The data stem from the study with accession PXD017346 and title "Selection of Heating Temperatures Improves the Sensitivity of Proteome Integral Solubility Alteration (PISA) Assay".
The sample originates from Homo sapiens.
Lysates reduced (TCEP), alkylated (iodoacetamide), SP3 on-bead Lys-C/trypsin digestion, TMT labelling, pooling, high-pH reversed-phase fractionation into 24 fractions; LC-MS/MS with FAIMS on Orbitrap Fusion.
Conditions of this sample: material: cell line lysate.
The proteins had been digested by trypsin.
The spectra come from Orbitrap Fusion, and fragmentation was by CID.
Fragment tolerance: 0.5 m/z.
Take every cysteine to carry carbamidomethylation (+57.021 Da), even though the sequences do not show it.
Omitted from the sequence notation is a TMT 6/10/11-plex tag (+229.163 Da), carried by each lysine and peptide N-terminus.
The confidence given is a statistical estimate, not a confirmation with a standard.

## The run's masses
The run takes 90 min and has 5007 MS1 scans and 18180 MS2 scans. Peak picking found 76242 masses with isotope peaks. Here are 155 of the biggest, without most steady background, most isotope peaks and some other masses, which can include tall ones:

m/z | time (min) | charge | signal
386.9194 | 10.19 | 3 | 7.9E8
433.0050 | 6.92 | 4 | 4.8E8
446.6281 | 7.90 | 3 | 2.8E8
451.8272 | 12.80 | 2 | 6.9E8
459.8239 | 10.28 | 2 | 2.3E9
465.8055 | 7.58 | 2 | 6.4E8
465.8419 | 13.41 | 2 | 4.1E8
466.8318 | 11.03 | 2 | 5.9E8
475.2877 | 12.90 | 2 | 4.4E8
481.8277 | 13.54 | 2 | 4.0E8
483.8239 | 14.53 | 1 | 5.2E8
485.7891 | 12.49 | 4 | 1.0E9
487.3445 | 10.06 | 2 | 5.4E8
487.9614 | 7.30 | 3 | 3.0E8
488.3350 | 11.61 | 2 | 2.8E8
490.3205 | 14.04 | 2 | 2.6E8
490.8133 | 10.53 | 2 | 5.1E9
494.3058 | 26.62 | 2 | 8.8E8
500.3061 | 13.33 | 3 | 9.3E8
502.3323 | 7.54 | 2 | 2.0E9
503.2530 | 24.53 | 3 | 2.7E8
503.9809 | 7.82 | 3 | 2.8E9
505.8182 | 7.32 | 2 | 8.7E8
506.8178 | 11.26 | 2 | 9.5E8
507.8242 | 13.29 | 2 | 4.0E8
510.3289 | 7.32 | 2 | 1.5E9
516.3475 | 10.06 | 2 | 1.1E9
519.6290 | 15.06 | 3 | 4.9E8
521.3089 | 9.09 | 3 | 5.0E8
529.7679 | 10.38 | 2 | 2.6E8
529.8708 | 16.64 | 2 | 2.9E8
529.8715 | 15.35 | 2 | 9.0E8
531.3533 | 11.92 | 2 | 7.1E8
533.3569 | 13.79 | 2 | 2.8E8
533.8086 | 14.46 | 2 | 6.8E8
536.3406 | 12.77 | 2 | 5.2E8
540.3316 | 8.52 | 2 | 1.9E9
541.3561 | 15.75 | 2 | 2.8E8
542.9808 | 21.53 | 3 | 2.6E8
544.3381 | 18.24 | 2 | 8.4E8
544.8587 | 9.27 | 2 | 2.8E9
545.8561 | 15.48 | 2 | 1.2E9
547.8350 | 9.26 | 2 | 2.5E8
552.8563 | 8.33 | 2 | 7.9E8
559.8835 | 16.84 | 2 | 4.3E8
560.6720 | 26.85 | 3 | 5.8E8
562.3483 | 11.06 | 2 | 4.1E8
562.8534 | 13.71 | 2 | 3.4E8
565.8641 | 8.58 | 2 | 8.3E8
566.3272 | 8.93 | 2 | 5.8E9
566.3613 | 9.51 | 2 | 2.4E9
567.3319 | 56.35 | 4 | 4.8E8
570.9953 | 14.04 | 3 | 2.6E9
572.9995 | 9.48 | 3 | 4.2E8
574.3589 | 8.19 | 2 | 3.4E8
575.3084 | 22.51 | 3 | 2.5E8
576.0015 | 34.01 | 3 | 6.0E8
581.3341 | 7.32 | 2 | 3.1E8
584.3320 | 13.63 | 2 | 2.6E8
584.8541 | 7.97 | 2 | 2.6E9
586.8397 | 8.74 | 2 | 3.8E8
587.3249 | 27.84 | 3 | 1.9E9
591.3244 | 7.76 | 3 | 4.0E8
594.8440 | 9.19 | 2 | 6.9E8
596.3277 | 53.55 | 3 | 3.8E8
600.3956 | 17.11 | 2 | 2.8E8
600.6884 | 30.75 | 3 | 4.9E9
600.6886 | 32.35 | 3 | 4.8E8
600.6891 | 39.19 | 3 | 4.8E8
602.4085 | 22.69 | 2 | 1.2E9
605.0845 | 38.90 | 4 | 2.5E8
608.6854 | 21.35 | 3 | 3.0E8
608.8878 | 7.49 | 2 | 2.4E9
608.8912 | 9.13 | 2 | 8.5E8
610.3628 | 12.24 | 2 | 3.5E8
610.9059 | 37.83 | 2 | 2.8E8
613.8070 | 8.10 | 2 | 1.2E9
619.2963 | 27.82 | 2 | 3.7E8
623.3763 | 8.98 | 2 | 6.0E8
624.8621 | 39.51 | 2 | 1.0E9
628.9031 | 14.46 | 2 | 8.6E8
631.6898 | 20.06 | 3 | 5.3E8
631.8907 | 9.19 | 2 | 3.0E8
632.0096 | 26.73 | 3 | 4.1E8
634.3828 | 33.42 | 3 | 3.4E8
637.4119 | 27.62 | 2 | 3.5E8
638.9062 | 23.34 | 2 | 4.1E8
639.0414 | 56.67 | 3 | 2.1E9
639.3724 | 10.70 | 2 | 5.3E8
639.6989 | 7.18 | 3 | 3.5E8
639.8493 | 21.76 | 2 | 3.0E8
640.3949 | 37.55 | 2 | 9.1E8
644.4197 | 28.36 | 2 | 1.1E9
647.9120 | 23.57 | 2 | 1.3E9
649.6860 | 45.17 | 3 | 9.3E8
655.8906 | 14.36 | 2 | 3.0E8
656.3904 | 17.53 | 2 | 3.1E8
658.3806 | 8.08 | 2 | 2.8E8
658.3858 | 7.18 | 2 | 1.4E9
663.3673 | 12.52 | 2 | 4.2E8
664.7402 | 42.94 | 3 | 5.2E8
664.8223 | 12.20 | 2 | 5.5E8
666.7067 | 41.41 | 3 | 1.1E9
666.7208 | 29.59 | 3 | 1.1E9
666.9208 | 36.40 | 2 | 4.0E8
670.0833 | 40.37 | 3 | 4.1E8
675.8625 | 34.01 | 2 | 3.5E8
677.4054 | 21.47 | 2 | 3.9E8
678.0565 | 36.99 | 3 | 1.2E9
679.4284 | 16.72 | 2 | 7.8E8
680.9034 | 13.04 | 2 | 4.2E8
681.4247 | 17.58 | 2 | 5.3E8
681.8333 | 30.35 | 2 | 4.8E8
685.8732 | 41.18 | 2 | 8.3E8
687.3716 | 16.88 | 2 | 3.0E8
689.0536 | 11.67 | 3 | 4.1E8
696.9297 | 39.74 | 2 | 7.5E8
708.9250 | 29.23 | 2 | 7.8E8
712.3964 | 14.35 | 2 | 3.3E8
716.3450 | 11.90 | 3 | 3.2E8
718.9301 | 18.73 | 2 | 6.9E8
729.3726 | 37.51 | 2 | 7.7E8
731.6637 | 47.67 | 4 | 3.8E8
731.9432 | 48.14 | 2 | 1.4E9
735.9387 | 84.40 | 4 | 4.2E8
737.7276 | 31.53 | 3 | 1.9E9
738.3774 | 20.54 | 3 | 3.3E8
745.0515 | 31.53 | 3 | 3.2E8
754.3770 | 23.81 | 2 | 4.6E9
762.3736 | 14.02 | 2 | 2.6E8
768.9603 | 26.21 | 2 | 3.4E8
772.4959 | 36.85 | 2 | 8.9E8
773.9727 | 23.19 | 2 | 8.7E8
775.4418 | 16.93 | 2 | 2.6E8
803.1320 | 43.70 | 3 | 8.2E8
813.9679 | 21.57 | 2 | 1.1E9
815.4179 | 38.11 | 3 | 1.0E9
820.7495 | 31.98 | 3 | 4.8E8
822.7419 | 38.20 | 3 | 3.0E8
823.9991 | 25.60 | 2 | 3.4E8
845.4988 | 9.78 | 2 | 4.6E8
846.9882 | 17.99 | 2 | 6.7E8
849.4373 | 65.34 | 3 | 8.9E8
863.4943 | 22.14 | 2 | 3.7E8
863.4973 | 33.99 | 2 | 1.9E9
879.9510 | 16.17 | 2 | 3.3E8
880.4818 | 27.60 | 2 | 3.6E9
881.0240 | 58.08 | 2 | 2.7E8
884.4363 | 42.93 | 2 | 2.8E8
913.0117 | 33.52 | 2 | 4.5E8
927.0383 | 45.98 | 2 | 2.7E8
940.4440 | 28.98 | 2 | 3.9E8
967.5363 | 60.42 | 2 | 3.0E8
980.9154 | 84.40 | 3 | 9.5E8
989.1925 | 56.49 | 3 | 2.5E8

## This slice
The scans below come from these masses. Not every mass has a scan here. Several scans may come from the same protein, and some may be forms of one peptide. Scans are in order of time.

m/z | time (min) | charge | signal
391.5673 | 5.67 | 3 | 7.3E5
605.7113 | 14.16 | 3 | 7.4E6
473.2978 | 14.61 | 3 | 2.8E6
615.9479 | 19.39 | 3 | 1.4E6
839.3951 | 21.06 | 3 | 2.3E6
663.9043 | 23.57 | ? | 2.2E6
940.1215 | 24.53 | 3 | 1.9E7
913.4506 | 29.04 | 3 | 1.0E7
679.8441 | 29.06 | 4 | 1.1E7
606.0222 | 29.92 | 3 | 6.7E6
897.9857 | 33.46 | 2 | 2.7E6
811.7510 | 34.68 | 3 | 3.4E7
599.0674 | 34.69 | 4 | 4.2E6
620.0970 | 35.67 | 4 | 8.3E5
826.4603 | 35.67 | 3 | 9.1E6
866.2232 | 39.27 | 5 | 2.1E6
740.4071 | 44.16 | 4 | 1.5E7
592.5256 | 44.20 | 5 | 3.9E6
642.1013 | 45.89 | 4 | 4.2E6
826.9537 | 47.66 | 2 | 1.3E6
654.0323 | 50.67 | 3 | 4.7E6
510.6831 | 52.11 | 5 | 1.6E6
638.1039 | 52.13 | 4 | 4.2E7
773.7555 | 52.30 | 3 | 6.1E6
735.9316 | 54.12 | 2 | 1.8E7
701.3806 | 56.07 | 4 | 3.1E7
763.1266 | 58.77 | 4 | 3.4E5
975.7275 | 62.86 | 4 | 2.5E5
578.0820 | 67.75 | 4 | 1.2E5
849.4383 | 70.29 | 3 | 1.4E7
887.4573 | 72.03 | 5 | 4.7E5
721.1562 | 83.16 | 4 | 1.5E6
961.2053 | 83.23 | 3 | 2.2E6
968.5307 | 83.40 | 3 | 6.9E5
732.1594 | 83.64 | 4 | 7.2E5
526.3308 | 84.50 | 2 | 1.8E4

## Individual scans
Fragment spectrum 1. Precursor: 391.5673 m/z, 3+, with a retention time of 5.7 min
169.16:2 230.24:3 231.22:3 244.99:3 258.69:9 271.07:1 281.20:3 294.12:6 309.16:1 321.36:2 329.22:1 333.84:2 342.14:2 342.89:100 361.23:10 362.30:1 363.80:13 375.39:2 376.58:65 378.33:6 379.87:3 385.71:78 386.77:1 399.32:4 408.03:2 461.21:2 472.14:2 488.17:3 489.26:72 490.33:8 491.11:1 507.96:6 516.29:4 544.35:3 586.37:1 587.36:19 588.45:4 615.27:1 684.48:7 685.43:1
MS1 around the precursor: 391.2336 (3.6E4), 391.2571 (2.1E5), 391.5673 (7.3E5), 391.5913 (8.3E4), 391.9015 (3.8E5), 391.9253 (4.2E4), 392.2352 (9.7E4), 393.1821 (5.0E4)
Proposed peptide: MQPAS(-18.01)AK [strong]
Assigned peaks: 258.69 [y3^2], 294.12 [y4^2], 342.89 [y5^2], 361.23 [b1], 362.30 [b1 13C], 363.80 [b5^2], 385.71 [precursor-H2O^3], 399.32 [b6^2], 489.26 [b2], 490.33 [b2 13C], 516.29 [y3], 587.36 [y4], 588.45 [y4 13C], 684.48 [y5], 685.43 [y5 13C]

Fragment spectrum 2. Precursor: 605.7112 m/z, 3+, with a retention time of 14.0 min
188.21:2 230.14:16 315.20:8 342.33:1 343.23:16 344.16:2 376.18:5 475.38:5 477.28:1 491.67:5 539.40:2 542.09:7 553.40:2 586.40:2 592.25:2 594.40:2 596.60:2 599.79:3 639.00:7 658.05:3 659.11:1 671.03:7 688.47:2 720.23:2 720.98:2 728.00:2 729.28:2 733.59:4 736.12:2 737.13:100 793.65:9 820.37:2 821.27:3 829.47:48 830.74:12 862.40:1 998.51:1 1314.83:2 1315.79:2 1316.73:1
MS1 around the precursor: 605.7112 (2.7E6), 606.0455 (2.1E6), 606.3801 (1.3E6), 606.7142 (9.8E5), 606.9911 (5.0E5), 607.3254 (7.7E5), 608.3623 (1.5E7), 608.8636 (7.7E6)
Proposed peptide: LPVGKEEEVK [very strong]
Assigned peaks: 315.20 [a1], 343.23 [b1], 376.18 [y1], 475.38 [y2], 491.67 [y9^3], 539.40 [b3], 542.09 [b6^2], 596.60 [b4], 599.79 [precursor-H2O^3], 639.00 [y7^2], 671.03 [b8^2], 688.47 [y8^2], 728.00 [y9-H2O^2], 733.59 [y4], 737.13 [y9^2]

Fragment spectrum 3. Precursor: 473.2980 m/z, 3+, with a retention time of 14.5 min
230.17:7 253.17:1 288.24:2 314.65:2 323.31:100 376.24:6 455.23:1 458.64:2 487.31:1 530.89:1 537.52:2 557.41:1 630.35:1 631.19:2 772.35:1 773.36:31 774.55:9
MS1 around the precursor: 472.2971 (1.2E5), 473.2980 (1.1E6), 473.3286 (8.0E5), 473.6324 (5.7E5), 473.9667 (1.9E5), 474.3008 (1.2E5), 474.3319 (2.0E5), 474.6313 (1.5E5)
Proposed peptide: DLVTDLRK [strong]
Assigned peaks: 288.24 [y5^3], 323.31 [y3^2], 376.24 [y1], 773.36 [b5], 774.55 [b5 13C]

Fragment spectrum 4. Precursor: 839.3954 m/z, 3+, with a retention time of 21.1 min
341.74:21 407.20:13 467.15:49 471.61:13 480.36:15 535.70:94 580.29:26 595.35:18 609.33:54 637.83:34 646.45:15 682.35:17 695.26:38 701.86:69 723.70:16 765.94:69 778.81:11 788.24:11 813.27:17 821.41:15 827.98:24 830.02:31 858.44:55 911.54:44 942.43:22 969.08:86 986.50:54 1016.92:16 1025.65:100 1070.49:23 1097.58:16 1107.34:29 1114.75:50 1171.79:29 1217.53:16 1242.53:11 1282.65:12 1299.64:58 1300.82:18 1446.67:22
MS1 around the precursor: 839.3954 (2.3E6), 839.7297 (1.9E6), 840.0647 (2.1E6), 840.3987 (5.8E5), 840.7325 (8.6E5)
Proposed peptide: TVHDMEQFGQQQYDIYER [very strong]
Assigned peaks: 341.74 [b4^2], 407.20 [b5^2], 467.15 [y3], 471.61 [b6^2], 535.70 [b7^2], 580.29 [y4], 609.33 [b8^2], 637.83 [b9^2], 682.35 [b4], 695.26 [y5], 701.86 [b10^2], 765.94 [b11^2], 778.81 [y12-H2O^2], 788.24 [y12^2], 813.27 [b5], 830.02 [b12^2], 858.44 [y6], 911.54 [b13^2], 942.43 [b6], 969.08 [b14^2], 986.50 [y7], 1016.92 [b15-NH3^2 or b15-H2O^2], 1025.65 [b15^2], 1070.49 [b7], 1097.58 [y8-NH3], 1107.34 [b16^2], 1171.79 [b17^2], 1217.53 [b8], 1242.53 [y9], 1299.64 [y10], 1300.82 [y10 13C], 1446.67 [y11]

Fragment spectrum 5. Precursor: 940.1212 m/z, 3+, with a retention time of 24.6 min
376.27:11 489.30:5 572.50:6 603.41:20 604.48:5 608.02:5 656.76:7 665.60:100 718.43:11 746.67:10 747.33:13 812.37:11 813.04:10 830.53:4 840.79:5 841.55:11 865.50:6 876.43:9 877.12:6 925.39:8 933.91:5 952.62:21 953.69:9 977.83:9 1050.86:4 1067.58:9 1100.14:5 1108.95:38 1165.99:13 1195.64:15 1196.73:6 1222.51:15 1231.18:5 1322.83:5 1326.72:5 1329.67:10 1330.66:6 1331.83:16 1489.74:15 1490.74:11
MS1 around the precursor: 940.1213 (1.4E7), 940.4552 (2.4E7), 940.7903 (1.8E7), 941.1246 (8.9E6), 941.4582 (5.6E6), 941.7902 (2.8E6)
Proposed peptide: ERWEQGQADYMGADSFDNIK [very strong]
Assigned peaks: 376.27 [y1], 489.30 [y2], 572.50 [b7^2], 603.41 [y3], 604.48 [y3 13C], 608.02 [b8^2], 665.60 [b9^2], 718.43 [y4], 747.33 [b10^2], 812.37 [b11^2 or b4-H2O], 830.53 [b4], 840.79 [b12^2], 865.50 [y5], 876.43 [b13^2], 925.39 [b14-NH3^2 or b14-H2O^2], 933.91 [b14^2], 952.62 [y6], 953.69 [y6 13C], 977.83 [b15^2], 1067.58 [y7], 1108.95 [b17^2], 1165.99 [b18^2], 1195.64 [y9], 1196.73 [y9 13C], 1326.72 [y10], 1329.67 [b9], 1330.66 [b9 13C], 1489.74 [y11], 1490.74 [y11 13C]

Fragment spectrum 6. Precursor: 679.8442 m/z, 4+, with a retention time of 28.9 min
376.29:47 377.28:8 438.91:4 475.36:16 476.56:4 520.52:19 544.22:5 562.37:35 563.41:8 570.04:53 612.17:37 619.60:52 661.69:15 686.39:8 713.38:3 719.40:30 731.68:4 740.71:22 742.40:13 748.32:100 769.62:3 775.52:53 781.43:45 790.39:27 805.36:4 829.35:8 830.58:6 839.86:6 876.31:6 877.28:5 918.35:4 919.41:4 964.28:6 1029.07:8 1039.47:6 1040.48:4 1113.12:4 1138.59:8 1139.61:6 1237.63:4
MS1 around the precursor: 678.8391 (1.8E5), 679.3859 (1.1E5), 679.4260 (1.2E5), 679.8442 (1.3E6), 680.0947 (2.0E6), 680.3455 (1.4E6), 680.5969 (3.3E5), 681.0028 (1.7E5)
Proposed peptide: DGSCGVAYVVQEPGDYEVSVK [very strong]
Assigned peaks: 376.29 [y1], 377.28 [y1 13C], 475.36 [y2], 520.52 [b8^2], 562.37 [y3], 563.41 [y3 13C], 612.17 [y9^2], 619.60 [b10^2], 740.71 [y11^2], 748.32 [b12^2], 790.39 [y12^2 or y5], 805.36 [b6], 876.31 [b7], 1039.47 [b8], 1040.48 [b8 13C], 1138.59 [b9], 1139.61 [b9 13C], 1237.63 [b10]

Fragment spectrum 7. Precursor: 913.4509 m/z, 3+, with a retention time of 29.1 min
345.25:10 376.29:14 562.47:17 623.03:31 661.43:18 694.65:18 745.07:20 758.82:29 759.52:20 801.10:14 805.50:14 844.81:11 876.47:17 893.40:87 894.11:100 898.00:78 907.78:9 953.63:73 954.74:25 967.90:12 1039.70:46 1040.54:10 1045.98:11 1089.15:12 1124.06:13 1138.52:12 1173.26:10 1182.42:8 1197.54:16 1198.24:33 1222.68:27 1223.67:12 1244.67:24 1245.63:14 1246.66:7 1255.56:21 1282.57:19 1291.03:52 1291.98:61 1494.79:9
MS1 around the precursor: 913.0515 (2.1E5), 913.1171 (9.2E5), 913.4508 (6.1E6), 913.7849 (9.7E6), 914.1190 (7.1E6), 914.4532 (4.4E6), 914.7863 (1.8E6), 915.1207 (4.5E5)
Proposed peptide: unknown

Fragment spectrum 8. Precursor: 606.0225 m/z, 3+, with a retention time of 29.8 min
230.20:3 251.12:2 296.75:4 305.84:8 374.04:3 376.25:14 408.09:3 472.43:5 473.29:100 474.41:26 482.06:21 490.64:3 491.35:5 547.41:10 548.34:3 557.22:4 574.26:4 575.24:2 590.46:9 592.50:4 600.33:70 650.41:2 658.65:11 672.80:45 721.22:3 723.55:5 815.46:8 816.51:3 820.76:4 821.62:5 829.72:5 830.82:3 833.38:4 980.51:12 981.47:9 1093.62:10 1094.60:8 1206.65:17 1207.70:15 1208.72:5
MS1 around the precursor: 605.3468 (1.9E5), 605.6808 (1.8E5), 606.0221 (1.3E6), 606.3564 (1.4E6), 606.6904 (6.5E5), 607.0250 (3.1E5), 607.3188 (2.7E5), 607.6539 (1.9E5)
Proposed peptide: TMQVGSFILHPK [very strong]
Assigned peaks: 305.84 [y3^2], 376.25 [y1], 473.29 [y2], 474.41 [y2 13C], 482.06 [b7-H2O^2], 547.41 [b8^2], 590.46 [b3], 600.33 [precursor-H2O^3], 672.80 [b10^2], 723.55 [y4], 815.46 [b6-H2O], 816.51 [b6-H2O 13C], 833.38 [b6], 980.51 [b7], 981.47 [b7 13C], 1093.62 [b8], 1094.60 [b8 13C], 1206.65 [b9], 1207.70 [b9 13C]

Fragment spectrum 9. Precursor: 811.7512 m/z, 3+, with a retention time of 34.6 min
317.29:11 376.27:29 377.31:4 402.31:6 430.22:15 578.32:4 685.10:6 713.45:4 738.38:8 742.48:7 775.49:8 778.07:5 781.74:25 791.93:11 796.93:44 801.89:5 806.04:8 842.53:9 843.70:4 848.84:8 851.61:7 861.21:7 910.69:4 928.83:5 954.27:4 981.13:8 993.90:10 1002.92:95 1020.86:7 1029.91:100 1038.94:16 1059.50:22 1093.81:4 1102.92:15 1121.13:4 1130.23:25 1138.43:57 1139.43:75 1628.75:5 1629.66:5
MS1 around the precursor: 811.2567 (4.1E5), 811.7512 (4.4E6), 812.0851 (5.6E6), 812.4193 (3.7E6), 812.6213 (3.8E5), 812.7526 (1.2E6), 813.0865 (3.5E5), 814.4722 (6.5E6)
Proposed peptide: SLPSVETLGCTSVICSDK and a sodium ion in place of a proton (+21.982 Da), position not fixed by the fragments [strong]
Assigned peaks: 317.29 [b1], 376.27 [y1], 377.31 [y1 13C], 402.31 [a2], 430.22 [b2], 578.32 [y3], 713.45 [b5], 738.38 [y4], 742.48 [b12^2], 791.93 [b13^2], 806.04 [precursor-H2O^3], 848.84 [b14^2], 851.61 [y5], 861.21 [y13^2], 910.69 [y14^2], 928.83 [b15^2], 954.27 [y15^2], 993.90 [y16-H2O^2 or y16-NH3^2], 1002.92 [y16^2], 1029.91 [b17^2], 1059.50 [y17^2], 1138.43 [y8]

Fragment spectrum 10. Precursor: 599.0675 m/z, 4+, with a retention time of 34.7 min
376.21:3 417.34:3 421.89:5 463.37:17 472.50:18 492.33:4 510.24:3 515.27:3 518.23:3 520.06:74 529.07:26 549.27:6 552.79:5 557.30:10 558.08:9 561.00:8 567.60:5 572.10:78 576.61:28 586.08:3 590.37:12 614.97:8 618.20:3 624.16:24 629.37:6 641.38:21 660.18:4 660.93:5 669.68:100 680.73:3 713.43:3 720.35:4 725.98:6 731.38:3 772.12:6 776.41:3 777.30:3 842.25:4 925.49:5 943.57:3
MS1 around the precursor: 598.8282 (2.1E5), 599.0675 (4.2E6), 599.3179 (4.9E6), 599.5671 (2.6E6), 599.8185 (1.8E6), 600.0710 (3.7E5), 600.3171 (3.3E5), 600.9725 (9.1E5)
Proposed peptide: SLPSVETLGCTSVICS(-18.01)DK [weak]; or SLPSVETLGCTSVICSD(-18.01)K [weak]
Localization is not certain.
Assigned peaks (top candidate): 376.21 [y1], 472.50 [b7^2], 529.07 [b8^2], 557.30 [b9^2], 561.00 [y8^2], 669.68 [y10^2], 713.43 [b5], 720.35 [y4], 725.98 [y11^2], 731.38 [b12^2], 776.41 [y12^2], 943.57 [b7]

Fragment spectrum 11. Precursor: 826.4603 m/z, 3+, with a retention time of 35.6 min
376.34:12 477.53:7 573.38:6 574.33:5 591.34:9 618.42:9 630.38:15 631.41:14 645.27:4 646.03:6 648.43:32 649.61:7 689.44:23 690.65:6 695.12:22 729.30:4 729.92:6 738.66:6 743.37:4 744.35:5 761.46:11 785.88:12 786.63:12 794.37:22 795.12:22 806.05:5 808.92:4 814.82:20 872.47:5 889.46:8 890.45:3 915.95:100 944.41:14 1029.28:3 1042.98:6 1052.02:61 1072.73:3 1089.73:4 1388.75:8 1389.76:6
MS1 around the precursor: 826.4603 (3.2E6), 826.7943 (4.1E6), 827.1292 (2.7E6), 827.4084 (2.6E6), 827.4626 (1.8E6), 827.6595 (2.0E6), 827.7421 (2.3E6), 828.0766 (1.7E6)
Proposed peptide: QFIAPETSEGVSLQLGNTK [very strong]
Assigned peaks: 376.34 [y1], 573.38 [y3-H2O], 591.34 [y3], 618.42 [b3], 630.38 [y4-H2O], 645.27 [b10^2], 648.43 [y4], 649.61 [y4 13C], 689.44 [b4], 695.12 [b11^2], 738.66 [b12^2], 761.46 [y5], 785.88 [b13-H2O^2], 795.12 [b13^2], 872.47 [y6-NH3], 889.46 [y6], 890.45 [y6 13C], 915.95 [b15^2], 944.41 [b16^2], 1052.02 [b18^2], 1072.73 [y8-NH3], 1089.73 [y8], 1388.75 [b11], 1389.76 [b11 13C]

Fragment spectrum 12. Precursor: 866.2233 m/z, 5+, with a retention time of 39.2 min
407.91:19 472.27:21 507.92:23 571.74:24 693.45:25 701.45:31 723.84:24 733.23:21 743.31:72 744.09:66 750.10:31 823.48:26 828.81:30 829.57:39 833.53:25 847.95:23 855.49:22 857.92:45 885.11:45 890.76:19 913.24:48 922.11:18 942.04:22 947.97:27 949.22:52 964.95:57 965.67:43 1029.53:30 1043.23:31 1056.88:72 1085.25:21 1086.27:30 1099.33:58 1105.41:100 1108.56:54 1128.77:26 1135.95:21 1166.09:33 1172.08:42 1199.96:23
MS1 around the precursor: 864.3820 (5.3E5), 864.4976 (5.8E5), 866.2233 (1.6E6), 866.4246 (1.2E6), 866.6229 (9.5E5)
Proposed peptide: EAASLLEAGEERPGEQSQGTQSQGSALQDPECFAHLLR as its M+1 isotope [weak]; or EAASLLEAGEERPGEQSQGTQ(+0.98)SQGSALQDPECFAHLLR [very weak]; or EAASLLEAGEERPGEQSQGTQSQGSALQ(+0.98)DPECFAHLLR [very weak]
Assigned peaks (top candidate): 407.91 [b6^2], 472.27 [b7^2], 507.92 [b8^2], 571.74 [y9^2], 693.45 [y11^2], 701.45 [b5], 743.31 [b12^2], 750.10 [y12^2], 885.11 [b15^2], 947.97 [y26^3], 949.22 [b16^2], 964.95 [y17^2], 1043.23 [y28^3], 1056.88 [b18^2], 1085.25 [b19^2], 1128.77 [y31^3], 1135.95 [b20^2], 1172.08 [y21^2], 1199.96 [b21^2]

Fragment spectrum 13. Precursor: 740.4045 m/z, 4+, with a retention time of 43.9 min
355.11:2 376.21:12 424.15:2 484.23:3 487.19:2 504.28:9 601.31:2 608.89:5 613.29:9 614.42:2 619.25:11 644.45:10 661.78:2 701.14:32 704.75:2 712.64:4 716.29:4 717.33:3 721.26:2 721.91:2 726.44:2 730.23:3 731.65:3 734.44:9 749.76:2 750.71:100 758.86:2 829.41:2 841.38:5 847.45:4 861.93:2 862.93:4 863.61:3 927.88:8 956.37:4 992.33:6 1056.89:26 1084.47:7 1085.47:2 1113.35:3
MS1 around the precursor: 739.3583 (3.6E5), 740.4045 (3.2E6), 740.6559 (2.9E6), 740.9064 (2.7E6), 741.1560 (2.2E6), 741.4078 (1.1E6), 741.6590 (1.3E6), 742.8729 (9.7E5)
Proposed peptide: RNIPPYFVALVPQEEELDDQK [very strong]
Assigned peaks: 376.21 [y1], 424.15 [y5^2], 504.28 [y2], 613.29 [b3], 614.42 [b3 13C], 619.25 [y3], 644.45 [b9^2], 701.14 [b10^2], 716.29 [y4-H2O], 721.26 [y10-H2O^2], 730.23 [y10^2], 734.44 [y4], 750.71 [b11^2], 847.45 [y5], 1056.89 [b16^2]

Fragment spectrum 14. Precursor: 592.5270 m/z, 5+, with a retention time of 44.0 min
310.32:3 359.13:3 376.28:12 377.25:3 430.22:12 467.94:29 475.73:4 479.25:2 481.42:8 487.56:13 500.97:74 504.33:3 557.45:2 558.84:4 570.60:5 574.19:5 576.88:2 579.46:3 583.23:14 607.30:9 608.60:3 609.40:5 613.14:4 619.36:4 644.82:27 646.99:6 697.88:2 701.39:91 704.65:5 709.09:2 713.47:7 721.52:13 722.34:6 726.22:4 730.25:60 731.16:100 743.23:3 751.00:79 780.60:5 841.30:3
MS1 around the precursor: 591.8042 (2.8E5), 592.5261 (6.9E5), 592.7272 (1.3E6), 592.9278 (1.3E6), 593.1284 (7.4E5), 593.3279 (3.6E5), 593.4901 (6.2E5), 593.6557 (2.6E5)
Same neutral mass as scan 13, at another charge and at about the same time. Shared peaks include scan 13's b9^2, b10^2, y1, y2, y3 and y10^2.
Proposed peptide: RNIPPYFVALVPQEEELDDQK [strong]
Assigned peaks: 376.28 [y1], 377.25 [y1 13C], 504.33 [y2], 619.36 [y3], 644.82 [b9^2], 701.39 [b10^2], 721.52 [y10-H2O^2], 730.25 [y10^2]

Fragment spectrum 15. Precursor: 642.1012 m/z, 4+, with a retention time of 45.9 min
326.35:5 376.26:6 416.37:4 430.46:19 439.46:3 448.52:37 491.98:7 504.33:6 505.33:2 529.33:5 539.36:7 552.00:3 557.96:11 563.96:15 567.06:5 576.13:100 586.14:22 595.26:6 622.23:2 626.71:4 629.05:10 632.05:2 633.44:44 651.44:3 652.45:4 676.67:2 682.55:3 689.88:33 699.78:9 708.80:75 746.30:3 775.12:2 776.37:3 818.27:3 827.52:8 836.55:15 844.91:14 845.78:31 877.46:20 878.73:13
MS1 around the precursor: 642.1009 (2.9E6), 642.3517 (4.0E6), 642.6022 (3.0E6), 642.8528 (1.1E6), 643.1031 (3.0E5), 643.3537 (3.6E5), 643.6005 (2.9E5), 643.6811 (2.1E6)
Proposed peptide: SVLCSTPTINIPASPFM(+15.99)QK [very strong]
Assigned peaks: 376.26 [y1], 416.37 [b2], 448.52 [y5^2], 504.33 [y2], 505.33 [y2 13C], 529.33 [b3], 576.13 [y8^2], 633.44 [y3-H2O], 651.44 [y3], 708.80 [b11^2], 776.37 [b5], 844.91 [y13^2], 877.46 [b6]

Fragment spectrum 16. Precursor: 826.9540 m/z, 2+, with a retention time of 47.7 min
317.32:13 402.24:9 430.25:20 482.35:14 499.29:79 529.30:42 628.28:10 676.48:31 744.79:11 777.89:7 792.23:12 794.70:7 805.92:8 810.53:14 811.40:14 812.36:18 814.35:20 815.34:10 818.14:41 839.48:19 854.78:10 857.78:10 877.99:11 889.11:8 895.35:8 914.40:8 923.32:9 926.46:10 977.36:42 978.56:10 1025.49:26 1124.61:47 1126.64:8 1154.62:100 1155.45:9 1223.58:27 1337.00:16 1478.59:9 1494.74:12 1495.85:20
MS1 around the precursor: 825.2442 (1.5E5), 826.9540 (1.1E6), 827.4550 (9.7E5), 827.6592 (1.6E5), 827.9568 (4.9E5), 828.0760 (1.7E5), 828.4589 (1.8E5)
Proposed peptide: SLVFYWEPLNR [very strong]
Assigned peaks: 317.32 [b1], 402.24 [y3 or a2], 430.25 [b2], 482.35 [y4-NH3], 499.29 [y4], 529.30 [b3], 628.28 [y5], 676.48 [b4], 811.40 [a5], 814.35 [y6], 815.34 [y6 13C], 818.14 [precursor-H2O^2], 839.48 [b5], 977.36 [y7], 1025.49 [b6], 1124.61 [y8], 1126.64 [a7], 1154.62 [b7], 1155.45 [b7 13C], 1223.58 [y9], 1478.59 [b10]

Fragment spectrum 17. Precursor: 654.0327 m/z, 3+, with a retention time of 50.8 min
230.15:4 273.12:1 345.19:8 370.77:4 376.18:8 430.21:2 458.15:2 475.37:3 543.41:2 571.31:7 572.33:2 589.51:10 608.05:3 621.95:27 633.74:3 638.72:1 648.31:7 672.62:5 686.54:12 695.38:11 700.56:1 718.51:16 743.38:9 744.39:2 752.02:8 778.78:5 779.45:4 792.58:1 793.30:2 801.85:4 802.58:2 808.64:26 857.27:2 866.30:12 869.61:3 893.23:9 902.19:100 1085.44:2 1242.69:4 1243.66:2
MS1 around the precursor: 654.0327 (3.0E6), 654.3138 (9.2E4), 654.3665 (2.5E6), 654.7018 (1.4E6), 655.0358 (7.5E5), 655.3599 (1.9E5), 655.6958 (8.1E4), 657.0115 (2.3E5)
Proposed peptide: DILFPYIEENVK and a sodium ion in place of a proton (+21.982 Da), position not fixed by the fragments [strong]
Assigned peaks: 345.19 [b1], 376.18 [y1], 475.37 [y2], 543.41 [a3], 571.31 [b3], 572.33 [b3 13C], 589.51 [y3], 621.95 [y8^2 or b8^2], 648.31 [precursor-H2O^3], 686.54 [b9^2 or y9-H2O^2], 695.38 [y9^2], 718.51 [y4 or b4], 743.38 [b10^2], 752.02 [y10^2], 808.64 [y11^2], 869.61 [y5]

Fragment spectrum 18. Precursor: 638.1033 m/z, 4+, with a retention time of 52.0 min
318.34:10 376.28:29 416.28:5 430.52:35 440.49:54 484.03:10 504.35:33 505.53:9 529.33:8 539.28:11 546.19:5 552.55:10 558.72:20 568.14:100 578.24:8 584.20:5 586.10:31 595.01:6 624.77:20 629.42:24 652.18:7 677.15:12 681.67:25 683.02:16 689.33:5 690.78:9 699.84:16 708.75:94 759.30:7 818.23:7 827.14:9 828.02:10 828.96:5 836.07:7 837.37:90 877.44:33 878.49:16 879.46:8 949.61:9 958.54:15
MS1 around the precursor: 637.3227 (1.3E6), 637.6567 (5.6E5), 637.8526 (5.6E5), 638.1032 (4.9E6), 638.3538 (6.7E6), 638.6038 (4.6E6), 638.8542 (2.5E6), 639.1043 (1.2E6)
Compared with scan 15, this peptide measures about 15.99 Da lighter. Shared peaks include scan 15's b2, b3, b6, b11^2, y1 and y2. Shifted by that mass, divided by the ion's charge: that scan's y5^2 to 440.49, y8^2 to 568.14, y13^2 to 837.37.
Proposed peptide: SVLCSTPTINIPASPFMQK [very strong]
Assigned peaks: 318.34 [y3^2], 376.28 [y1], 416.28 [b2], 440.49 [y5^2], 484.03 [y6^2], 504.35 [y2], 505.53 [y2 13C], 529.33 [b3], 568.14 [y8^2], 586.10 [b9-H2O^2], 595.01 [b9^2], 624.77 [y9^2], 652.18 [b10^2], 681.67 [y10^2], 689.33 [b4], 708.75 [b11^2], 827.14 [b14-H2O^2], 836.07 [b14^2], 837.37 [y13^2], 877.44 [b6], 878.49 [b6 13C]

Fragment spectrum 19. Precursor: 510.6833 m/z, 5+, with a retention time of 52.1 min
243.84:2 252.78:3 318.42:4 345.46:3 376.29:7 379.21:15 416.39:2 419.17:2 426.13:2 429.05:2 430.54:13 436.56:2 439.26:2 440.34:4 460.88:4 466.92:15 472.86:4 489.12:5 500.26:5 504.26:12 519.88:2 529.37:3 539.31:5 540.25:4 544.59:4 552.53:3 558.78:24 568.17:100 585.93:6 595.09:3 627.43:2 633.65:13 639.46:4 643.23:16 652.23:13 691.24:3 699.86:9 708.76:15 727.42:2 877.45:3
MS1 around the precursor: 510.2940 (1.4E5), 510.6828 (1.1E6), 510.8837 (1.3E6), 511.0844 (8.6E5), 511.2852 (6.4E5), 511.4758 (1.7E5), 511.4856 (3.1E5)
Same neutral mass as scan 18, in a different charge state and at about the same time. Recurring here: scan 18's b9^2, b10^2, b11^2, y1, y2, y3^2, y5^2 and y8^2.
Proposed peptide: SVLCSTPTINIPASPFMQK [strong]
Assigned peaks: 252.78 [y2^2], 318.42 [y3^2], 376.29 [y1], 416.39 [b2], 440.34 [y5^2], 504.26 [y2], 529.37 [b3], 568.17 [y8^2], 585.93 [b9-H2O^2], 595.09 [b9^2], 652.23 [b10^2], 699.86 [b11-H2O^2 or b11-NH3^2], 708.76 [b11^2], 877.45 [b6]

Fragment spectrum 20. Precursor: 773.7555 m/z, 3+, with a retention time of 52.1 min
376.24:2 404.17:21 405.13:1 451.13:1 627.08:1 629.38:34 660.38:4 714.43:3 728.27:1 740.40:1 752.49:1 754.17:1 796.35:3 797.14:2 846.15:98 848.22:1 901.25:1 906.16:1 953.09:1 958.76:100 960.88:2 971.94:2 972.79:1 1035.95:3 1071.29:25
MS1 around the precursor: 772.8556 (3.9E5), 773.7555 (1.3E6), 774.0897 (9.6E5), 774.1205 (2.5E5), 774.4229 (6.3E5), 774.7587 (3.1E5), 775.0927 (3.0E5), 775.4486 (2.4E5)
Proposed peptide: LCDLLGVPRPQLVPQPGAC [very strong]
Assigned peaks: 404.17 [y4], 405.13 [y4 13C], 629.38 [y6], 660.38 [y12^2], 714.43 [b4-NH3], 796.35 [b12^2], 846.15 [b13^2], 958.76 [b15^2], 1035.95 [b17^2], 1071.29 [b18^2]

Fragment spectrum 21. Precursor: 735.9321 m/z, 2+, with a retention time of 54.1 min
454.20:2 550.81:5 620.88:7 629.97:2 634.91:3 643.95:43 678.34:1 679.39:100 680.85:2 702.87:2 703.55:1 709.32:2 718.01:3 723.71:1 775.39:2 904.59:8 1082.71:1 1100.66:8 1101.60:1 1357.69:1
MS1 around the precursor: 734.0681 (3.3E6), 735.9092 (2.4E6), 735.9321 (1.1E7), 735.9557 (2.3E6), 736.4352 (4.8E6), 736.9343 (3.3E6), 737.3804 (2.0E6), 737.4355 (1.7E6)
Proposed peptide: no peptide assigned

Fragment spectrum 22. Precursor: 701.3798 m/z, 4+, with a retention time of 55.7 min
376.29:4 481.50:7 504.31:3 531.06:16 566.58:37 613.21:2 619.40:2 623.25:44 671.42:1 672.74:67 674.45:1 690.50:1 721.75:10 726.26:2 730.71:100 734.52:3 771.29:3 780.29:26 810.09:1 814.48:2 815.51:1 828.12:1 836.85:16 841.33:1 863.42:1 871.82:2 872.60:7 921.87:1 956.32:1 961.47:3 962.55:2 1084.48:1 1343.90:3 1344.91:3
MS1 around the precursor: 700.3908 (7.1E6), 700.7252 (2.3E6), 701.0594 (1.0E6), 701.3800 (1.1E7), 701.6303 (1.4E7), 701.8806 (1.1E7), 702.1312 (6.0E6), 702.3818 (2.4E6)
Compared with scan 13, this peptide measures about 156.10 Da lighter. Shared peaks include scan 13's y1, y2, y3, y4 and y10^2. Shifted by that mass, divided by the ion's charge: scan 13's b9^2 to 566.58 (b8^2 here), b11^2 to 672.74 (b10^2 here).
Proposed peptide: NIPPYFVALVPQEEELDDQK [very strong]
Assigned peaks: 376.29 [y1], 504.31 [y2], 531.06 [b7^2], 566.58 [b8^2], 619.40 [y3], 672.74 [b10^2], 721.75 [y10-H2O^2 or y10-NH3^2], 730.71 [y10^2], 734.52 [y4], 780.29 [y11^2], 814.48 [b5], 815.51 [b5 13C], 836.85 [y12^2], 871.82 [y13^2], 961.47 [b6], 962.55 [b6 13C], 1343.90 [b10]

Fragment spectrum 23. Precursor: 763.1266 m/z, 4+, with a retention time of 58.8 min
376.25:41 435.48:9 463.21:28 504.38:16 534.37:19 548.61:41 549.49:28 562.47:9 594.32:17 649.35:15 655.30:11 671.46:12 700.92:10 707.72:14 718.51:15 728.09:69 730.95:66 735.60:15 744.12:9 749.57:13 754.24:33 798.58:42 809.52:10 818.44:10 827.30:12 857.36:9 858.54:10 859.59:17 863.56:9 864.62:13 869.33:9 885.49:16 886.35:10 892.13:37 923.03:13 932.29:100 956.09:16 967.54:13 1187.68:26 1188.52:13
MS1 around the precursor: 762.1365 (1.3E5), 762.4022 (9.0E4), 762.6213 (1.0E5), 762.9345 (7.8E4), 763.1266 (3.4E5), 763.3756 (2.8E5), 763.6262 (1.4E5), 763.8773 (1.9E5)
Proposed peptide: ALGALVDSCAPGLCPDWDSWDASK [very strong]
Assigned peaks: 376.25 [y1], 463.21 [y2], 534.37 [y3], 649.35 [y4], 655.30 [b5], 671.46 [b12^2], 718.51 [y10^2], 728.09 [b13^2], 754.24 [b6], 798.58 [y11^2], 818.44 [y5-NH3], 869.33 [b7], 923.03 [y14-H2O^2], 932.29 [y14^2], 967.54 [y15^2], 1187.68 [b10], 1188.52 [b10 13C]

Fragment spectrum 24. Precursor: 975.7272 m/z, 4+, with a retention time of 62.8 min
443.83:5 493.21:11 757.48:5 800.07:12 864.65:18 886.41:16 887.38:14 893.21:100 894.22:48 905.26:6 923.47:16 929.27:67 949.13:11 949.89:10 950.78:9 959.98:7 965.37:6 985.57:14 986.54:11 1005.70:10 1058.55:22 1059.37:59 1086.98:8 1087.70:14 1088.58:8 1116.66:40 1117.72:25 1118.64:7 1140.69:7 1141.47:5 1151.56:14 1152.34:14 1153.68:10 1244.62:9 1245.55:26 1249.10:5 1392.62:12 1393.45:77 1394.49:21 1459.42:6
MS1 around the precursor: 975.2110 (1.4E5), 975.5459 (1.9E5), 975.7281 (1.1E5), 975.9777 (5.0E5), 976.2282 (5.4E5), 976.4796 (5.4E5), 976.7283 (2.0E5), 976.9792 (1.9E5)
Proposed peptide: IAGTNAEVMPAQWEFQIGPCEGISMGDHLWVAR [strong]
Assigned peaks: 443.83 [b7^2], 757.48 [b6], 800.07 [b13^2], 864.65 [y15^2 or b14^2], 886.41 [b7], 893.21 [y16^2], 929.27 [y24^3], 985.57 [b8], 986.54 [b8 13C], 1005.70 [y26^3], 1058.55 [b17^2], 1086.98 [y19^2 or b18^2], 1116.66 [b9], 1117.72 [b9 13C], 1151.56 [y20^2], 1153.68 [y10-H2O], 1244.62 [y21^2], 1392.62 [y24^2]

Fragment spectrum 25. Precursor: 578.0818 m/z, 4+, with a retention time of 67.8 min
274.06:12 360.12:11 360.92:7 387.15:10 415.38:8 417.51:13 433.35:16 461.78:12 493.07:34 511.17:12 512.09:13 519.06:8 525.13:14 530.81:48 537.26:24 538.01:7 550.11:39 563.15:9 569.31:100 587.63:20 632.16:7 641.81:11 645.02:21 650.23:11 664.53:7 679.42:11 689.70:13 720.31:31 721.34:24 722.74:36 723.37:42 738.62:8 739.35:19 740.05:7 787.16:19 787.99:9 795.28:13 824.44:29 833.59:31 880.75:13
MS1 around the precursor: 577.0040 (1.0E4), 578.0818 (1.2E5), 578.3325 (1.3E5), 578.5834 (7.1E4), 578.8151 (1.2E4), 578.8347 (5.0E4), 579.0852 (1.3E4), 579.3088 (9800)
Proposed peptide: VFSSSQGVEQVVLGLYIVR [very strong]
Assigned peaks: 274.06 [y2], 387.15 [y3], 550.11 [y4], 563.15 [b3], 632.16 [b4-H2O], 645.02 [y11^2], 650.23 [b4], 689.70 [b11^2], 720.31 [y6], 723.37 [y13^2], 739.35 [b12^2], 787.16 [y14^2], 795.28 [b13^2], 833.59 [y7], 880.75 [b15^2]

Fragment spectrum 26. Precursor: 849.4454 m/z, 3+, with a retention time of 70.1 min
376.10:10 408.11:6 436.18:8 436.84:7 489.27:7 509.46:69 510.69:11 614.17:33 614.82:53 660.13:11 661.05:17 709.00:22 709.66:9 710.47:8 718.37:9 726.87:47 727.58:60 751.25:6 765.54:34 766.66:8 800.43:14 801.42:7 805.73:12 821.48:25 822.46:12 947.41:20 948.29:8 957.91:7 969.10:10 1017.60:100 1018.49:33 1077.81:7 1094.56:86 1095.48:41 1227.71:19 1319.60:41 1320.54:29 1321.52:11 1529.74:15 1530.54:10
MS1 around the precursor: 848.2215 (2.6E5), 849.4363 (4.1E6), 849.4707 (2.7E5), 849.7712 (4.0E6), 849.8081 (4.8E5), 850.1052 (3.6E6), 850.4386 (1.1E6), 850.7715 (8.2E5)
Proposed peptide: FMYFEFPQPLPVCGDIK [very strong]
Assigned peaks: 376.10 [y1], 489.27 [y2], 509.46 [y7^2], 614.82 [y9^2], 660.13 [b8^2], 709.00 [b9^2], 718.37 [y11-NH3^2 or y11-H2O^2], 726.87 [y11^2], 765.54 [b10^2], 800.43 [y12^2 or b4-H2O], 821.48 [y5], 822.46 [y5 13C], 947.41 [b5], 948.29 [b5 13C], 1017.60 [y7], 1018.49 [y7 13C], 1094.56 [b6], 1095.48 [b6 13C], 1227.71 [y9], 1319.60 [b8], 1320.54 [b8 13C], 1529.74 [b10], 1530.54 [b10 13C]

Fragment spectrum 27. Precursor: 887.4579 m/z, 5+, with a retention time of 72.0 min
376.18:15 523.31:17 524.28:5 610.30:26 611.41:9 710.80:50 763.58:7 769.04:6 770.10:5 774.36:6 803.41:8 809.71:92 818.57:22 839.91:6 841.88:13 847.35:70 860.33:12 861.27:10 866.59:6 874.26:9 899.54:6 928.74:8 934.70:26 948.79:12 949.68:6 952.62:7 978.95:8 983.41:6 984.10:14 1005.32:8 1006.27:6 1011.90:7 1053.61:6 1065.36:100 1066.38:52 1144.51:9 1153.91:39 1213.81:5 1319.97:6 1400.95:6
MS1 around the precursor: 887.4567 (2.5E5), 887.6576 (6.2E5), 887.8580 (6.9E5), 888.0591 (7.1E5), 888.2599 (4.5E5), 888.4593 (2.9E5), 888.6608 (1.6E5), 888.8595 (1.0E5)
Proposed peptide: DQAVAVQHSVEEITDNYPQAIVYPFIISSESYSFK [strong]
Assigned peaks: 376.18 [y1], 523.31 [y2], 524.28 [y2 13C], 610.30 [y3], 611.41 [y3 13C], 769.04 [y11^2], 818.57 [b13^2], 860.33 [y5], 948.79 [y14^2], 983.41 [b16^2], 1005.32 [y15^2], 1065.36 [b17^2], 1144.51 [y18-NH3^2 or y18-H2O^2], 1400.95 [b23^2]

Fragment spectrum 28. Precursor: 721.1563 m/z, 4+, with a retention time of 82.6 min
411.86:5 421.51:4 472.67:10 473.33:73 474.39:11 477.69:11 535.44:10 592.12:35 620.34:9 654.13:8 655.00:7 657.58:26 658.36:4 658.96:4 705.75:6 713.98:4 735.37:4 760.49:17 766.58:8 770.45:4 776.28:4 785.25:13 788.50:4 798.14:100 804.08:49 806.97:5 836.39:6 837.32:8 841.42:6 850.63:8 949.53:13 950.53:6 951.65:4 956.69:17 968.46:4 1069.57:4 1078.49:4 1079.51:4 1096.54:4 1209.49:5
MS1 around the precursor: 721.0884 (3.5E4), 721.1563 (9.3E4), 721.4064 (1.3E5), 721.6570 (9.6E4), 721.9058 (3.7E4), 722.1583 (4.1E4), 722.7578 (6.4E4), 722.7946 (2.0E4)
Proposed peptide: NLEALALDLMEPEQAVDLTLPK [strong]
Assigned peaks: 473.33 [y2], 474.39 [y2 13C], 535.44 [b8^2], 592.12 [b9^2], 657.58 [b4 or b10^2], 785.25 [y12^2], 850.63 [y13^2], 1069.57 [b8]

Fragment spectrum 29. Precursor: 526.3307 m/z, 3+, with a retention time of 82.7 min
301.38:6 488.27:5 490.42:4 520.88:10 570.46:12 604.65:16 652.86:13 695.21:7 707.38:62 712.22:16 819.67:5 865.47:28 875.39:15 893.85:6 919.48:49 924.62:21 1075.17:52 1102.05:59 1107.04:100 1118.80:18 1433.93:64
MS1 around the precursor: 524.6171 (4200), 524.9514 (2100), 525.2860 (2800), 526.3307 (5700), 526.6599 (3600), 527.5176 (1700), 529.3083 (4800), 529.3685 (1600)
Proposed peptide: unidentified

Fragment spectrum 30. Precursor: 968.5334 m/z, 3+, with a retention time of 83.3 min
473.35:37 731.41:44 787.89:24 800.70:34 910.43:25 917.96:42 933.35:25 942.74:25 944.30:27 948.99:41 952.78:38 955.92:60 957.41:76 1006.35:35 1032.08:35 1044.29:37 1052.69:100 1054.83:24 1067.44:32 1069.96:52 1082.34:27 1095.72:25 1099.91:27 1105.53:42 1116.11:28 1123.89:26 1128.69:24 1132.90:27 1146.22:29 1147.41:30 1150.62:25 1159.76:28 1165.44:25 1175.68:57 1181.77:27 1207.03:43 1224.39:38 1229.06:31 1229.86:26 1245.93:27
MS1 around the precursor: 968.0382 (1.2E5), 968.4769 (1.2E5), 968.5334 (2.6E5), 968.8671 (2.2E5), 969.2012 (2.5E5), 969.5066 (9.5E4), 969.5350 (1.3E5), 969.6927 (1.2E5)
Proposed peptide: NLEALALDLMEPEQAVDLTLPK + a sodium ion in place of a proton (+21.982 Da) (site open) [weak]
Assigned peaks: 473.35 [y2], 731.41 [y11^2], 800.70 [y5], 910.43 [b14^2], 917.96 [y14^2], 1032.08 [y16^2], 1052.69 [b17^2], 1067.44 [y17^2], 1150.62 [b19-H2O^2 or y19-H2O^2], 1159.76 [y19^2 or b19^2], 1224.39 [y20^2]

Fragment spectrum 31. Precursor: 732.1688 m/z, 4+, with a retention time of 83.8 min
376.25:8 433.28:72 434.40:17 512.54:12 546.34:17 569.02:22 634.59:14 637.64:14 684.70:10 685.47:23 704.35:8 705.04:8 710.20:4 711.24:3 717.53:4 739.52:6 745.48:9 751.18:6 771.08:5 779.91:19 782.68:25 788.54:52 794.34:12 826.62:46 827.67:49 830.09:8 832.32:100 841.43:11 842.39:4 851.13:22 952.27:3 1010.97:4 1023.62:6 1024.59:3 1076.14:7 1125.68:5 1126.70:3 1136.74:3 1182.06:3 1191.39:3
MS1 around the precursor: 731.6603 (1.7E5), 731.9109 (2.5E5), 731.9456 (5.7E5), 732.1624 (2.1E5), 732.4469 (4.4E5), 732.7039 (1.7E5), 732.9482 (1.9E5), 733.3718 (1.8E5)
Proposed peptide: QLQDPLVIMTGNIPTWLTELGK [strong]
Assigned peaks: 376.25 [y1], 433.28 [y2], 434.40 [y2 13C], 512.54 [b7^2], 546.34 [y3], 569.02 [b8^2], 634.59 [b9^2], 637.64 [y9^2], 704.35 [b11-H2O^2], 751.18 [y11^2], 779.91 [y12^2], 794.34 [b5-NH3], 826.62 [b13^2], 830.09 [y13^2], 952.27 [y15^2], 1023.62 [b7], 1024.59 [b7 13C], 1136.74 [b8]

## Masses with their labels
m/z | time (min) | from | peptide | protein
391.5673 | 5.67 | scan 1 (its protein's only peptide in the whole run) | MQPAS(-18.01)AK | PTGES3 (rests on one peptide)
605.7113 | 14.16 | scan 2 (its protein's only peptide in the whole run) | LPVGKEEEVK | CHAC2 (rests on one peptide)
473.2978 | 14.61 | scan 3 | DLVTDLRK | GLCE
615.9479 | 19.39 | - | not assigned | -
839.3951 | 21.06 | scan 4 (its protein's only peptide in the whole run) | TVHDMEQFGQQQYDIYER | PKP4 (rests on one peptide)
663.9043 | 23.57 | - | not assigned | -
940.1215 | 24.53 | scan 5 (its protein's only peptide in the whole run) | ERWEQGQADYMGADSFDNIK | GYG1 (rests on one peptide)
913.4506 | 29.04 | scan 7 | not assigned | -
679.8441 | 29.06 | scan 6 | DGSCGVAYVVQEPGDYEVSVK | FLNA
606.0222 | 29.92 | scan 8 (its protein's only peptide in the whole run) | TMQVGSFILHPK | ITGA3 (rests on one peptide)
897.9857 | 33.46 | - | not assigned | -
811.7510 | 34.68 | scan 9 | SLPSVETLGCTSVICSDK + a sodium ion in place of a proton (+21.982 Da) (site open) | ATP2A2 (or a close relative)
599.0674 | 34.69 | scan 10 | SLPSVETLGCTSVICS(-18.01)DK (only a guess) | ATP2A2 (or a close relative), if the peptide is right
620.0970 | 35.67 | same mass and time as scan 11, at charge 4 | QFIAPETSEGVSLQLGNTK | GLCE
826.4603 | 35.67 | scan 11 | QFIAPETSEGVSLQLGNTK | GLCE
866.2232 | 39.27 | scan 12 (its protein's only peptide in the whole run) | EAASLLEAGEERPGEQSQGTQSQGSALQDPECFAHLLR as its M+1 isotope (uncertain) | MEN1, if the peptide is right (rests on one peptide)
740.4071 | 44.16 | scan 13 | RNIPPYFVALVPQEEELDDQK | XRCC6
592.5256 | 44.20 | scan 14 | RNIPPYFVALVPQEEELDDQK | XRCC6
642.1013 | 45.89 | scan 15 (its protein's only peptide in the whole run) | SVLCSTPTINIPASPFM(+15.99)QK | PBK (rests on one peptide)
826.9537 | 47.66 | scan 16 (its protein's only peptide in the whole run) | SLVFYWEPLNR | PNPO (rests on one peptide)
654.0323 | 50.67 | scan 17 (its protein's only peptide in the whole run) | DILFPYIEENVK with a sodium ion in place of a proton (+21.982 Da) (unlocalised) | ENOPH1 (rests on one peptide)
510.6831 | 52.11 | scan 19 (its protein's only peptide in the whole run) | SVLCSTPTINIPASPFMQK | PBK (rests on one peptide)
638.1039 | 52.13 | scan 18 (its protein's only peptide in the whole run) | SVLCSTPTINIPASPFMQK | PBK (rests on one peptide)
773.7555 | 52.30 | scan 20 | LCDLLGVPRPQLVPQPGAC | TBCD
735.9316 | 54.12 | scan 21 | not assigned | -
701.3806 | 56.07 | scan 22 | NIPPYFVALVPQEEELDDQK | XRCC6
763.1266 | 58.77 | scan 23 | ALGALVDSCAPGLCPDWDSWDASK | FLNA
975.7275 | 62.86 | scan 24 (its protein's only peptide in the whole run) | IAGTNAEVMPAQWEFQIGPCEGISMGDHLWVAR | GLUL (rests on one peptide)
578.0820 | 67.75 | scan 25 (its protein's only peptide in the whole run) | VFSSSQGVEQVVLGLYIVR | LSM8 (rests on one peptide)
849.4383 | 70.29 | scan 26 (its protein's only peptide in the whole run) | FMYFEFPQPLPVCGDIK | PTEN (rests on one peptide)
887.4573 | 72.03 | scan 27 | DQAVAVQHSVEEITDNYPQAIVYPFIISSESYSFK | PRKDC
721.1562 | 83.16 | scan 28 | NLEALALDLMEPEQAVDLTLPK | XRCC6
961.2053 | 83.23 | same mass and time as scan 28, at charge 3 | NLEALALDLMEPEQAVDLTLPK | XRCC6
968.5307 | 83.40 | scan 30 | NLEALALDLMEPEQAVDLTLPK plus a sodium ion in place of a proton (+21.982 Da), site not determined (only a guess) | XRCC6, if the peptide is right
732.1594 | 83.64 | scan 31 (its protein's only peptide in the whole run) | QLQDPLVIMTGNIPTWLTELGK | TRIP12 (rests on one peptide)
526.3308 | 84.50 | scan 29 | not assigned | -

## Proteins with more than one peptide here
- Scans 3 and 11: 2 peptides of D-glucuronyl C5-epimerase (GLCE, O94923). These scans cover residues 272-290 and 353-360 of its 617 residues.
- Scans 6 and 23: 2 peptides of Filamin-A (FLNA, P21333). These scans cover residues 197-220 and 2290-2310 of its 2647 residues.
- Scans 13, 14, 22 and 28: 3 peptides of X-ray repair cross-complementing protein 6 (XRCC6, P12956). These scans cover residues 404-424 and 489-510 of its 609 residues. Scan 30 may belong here too.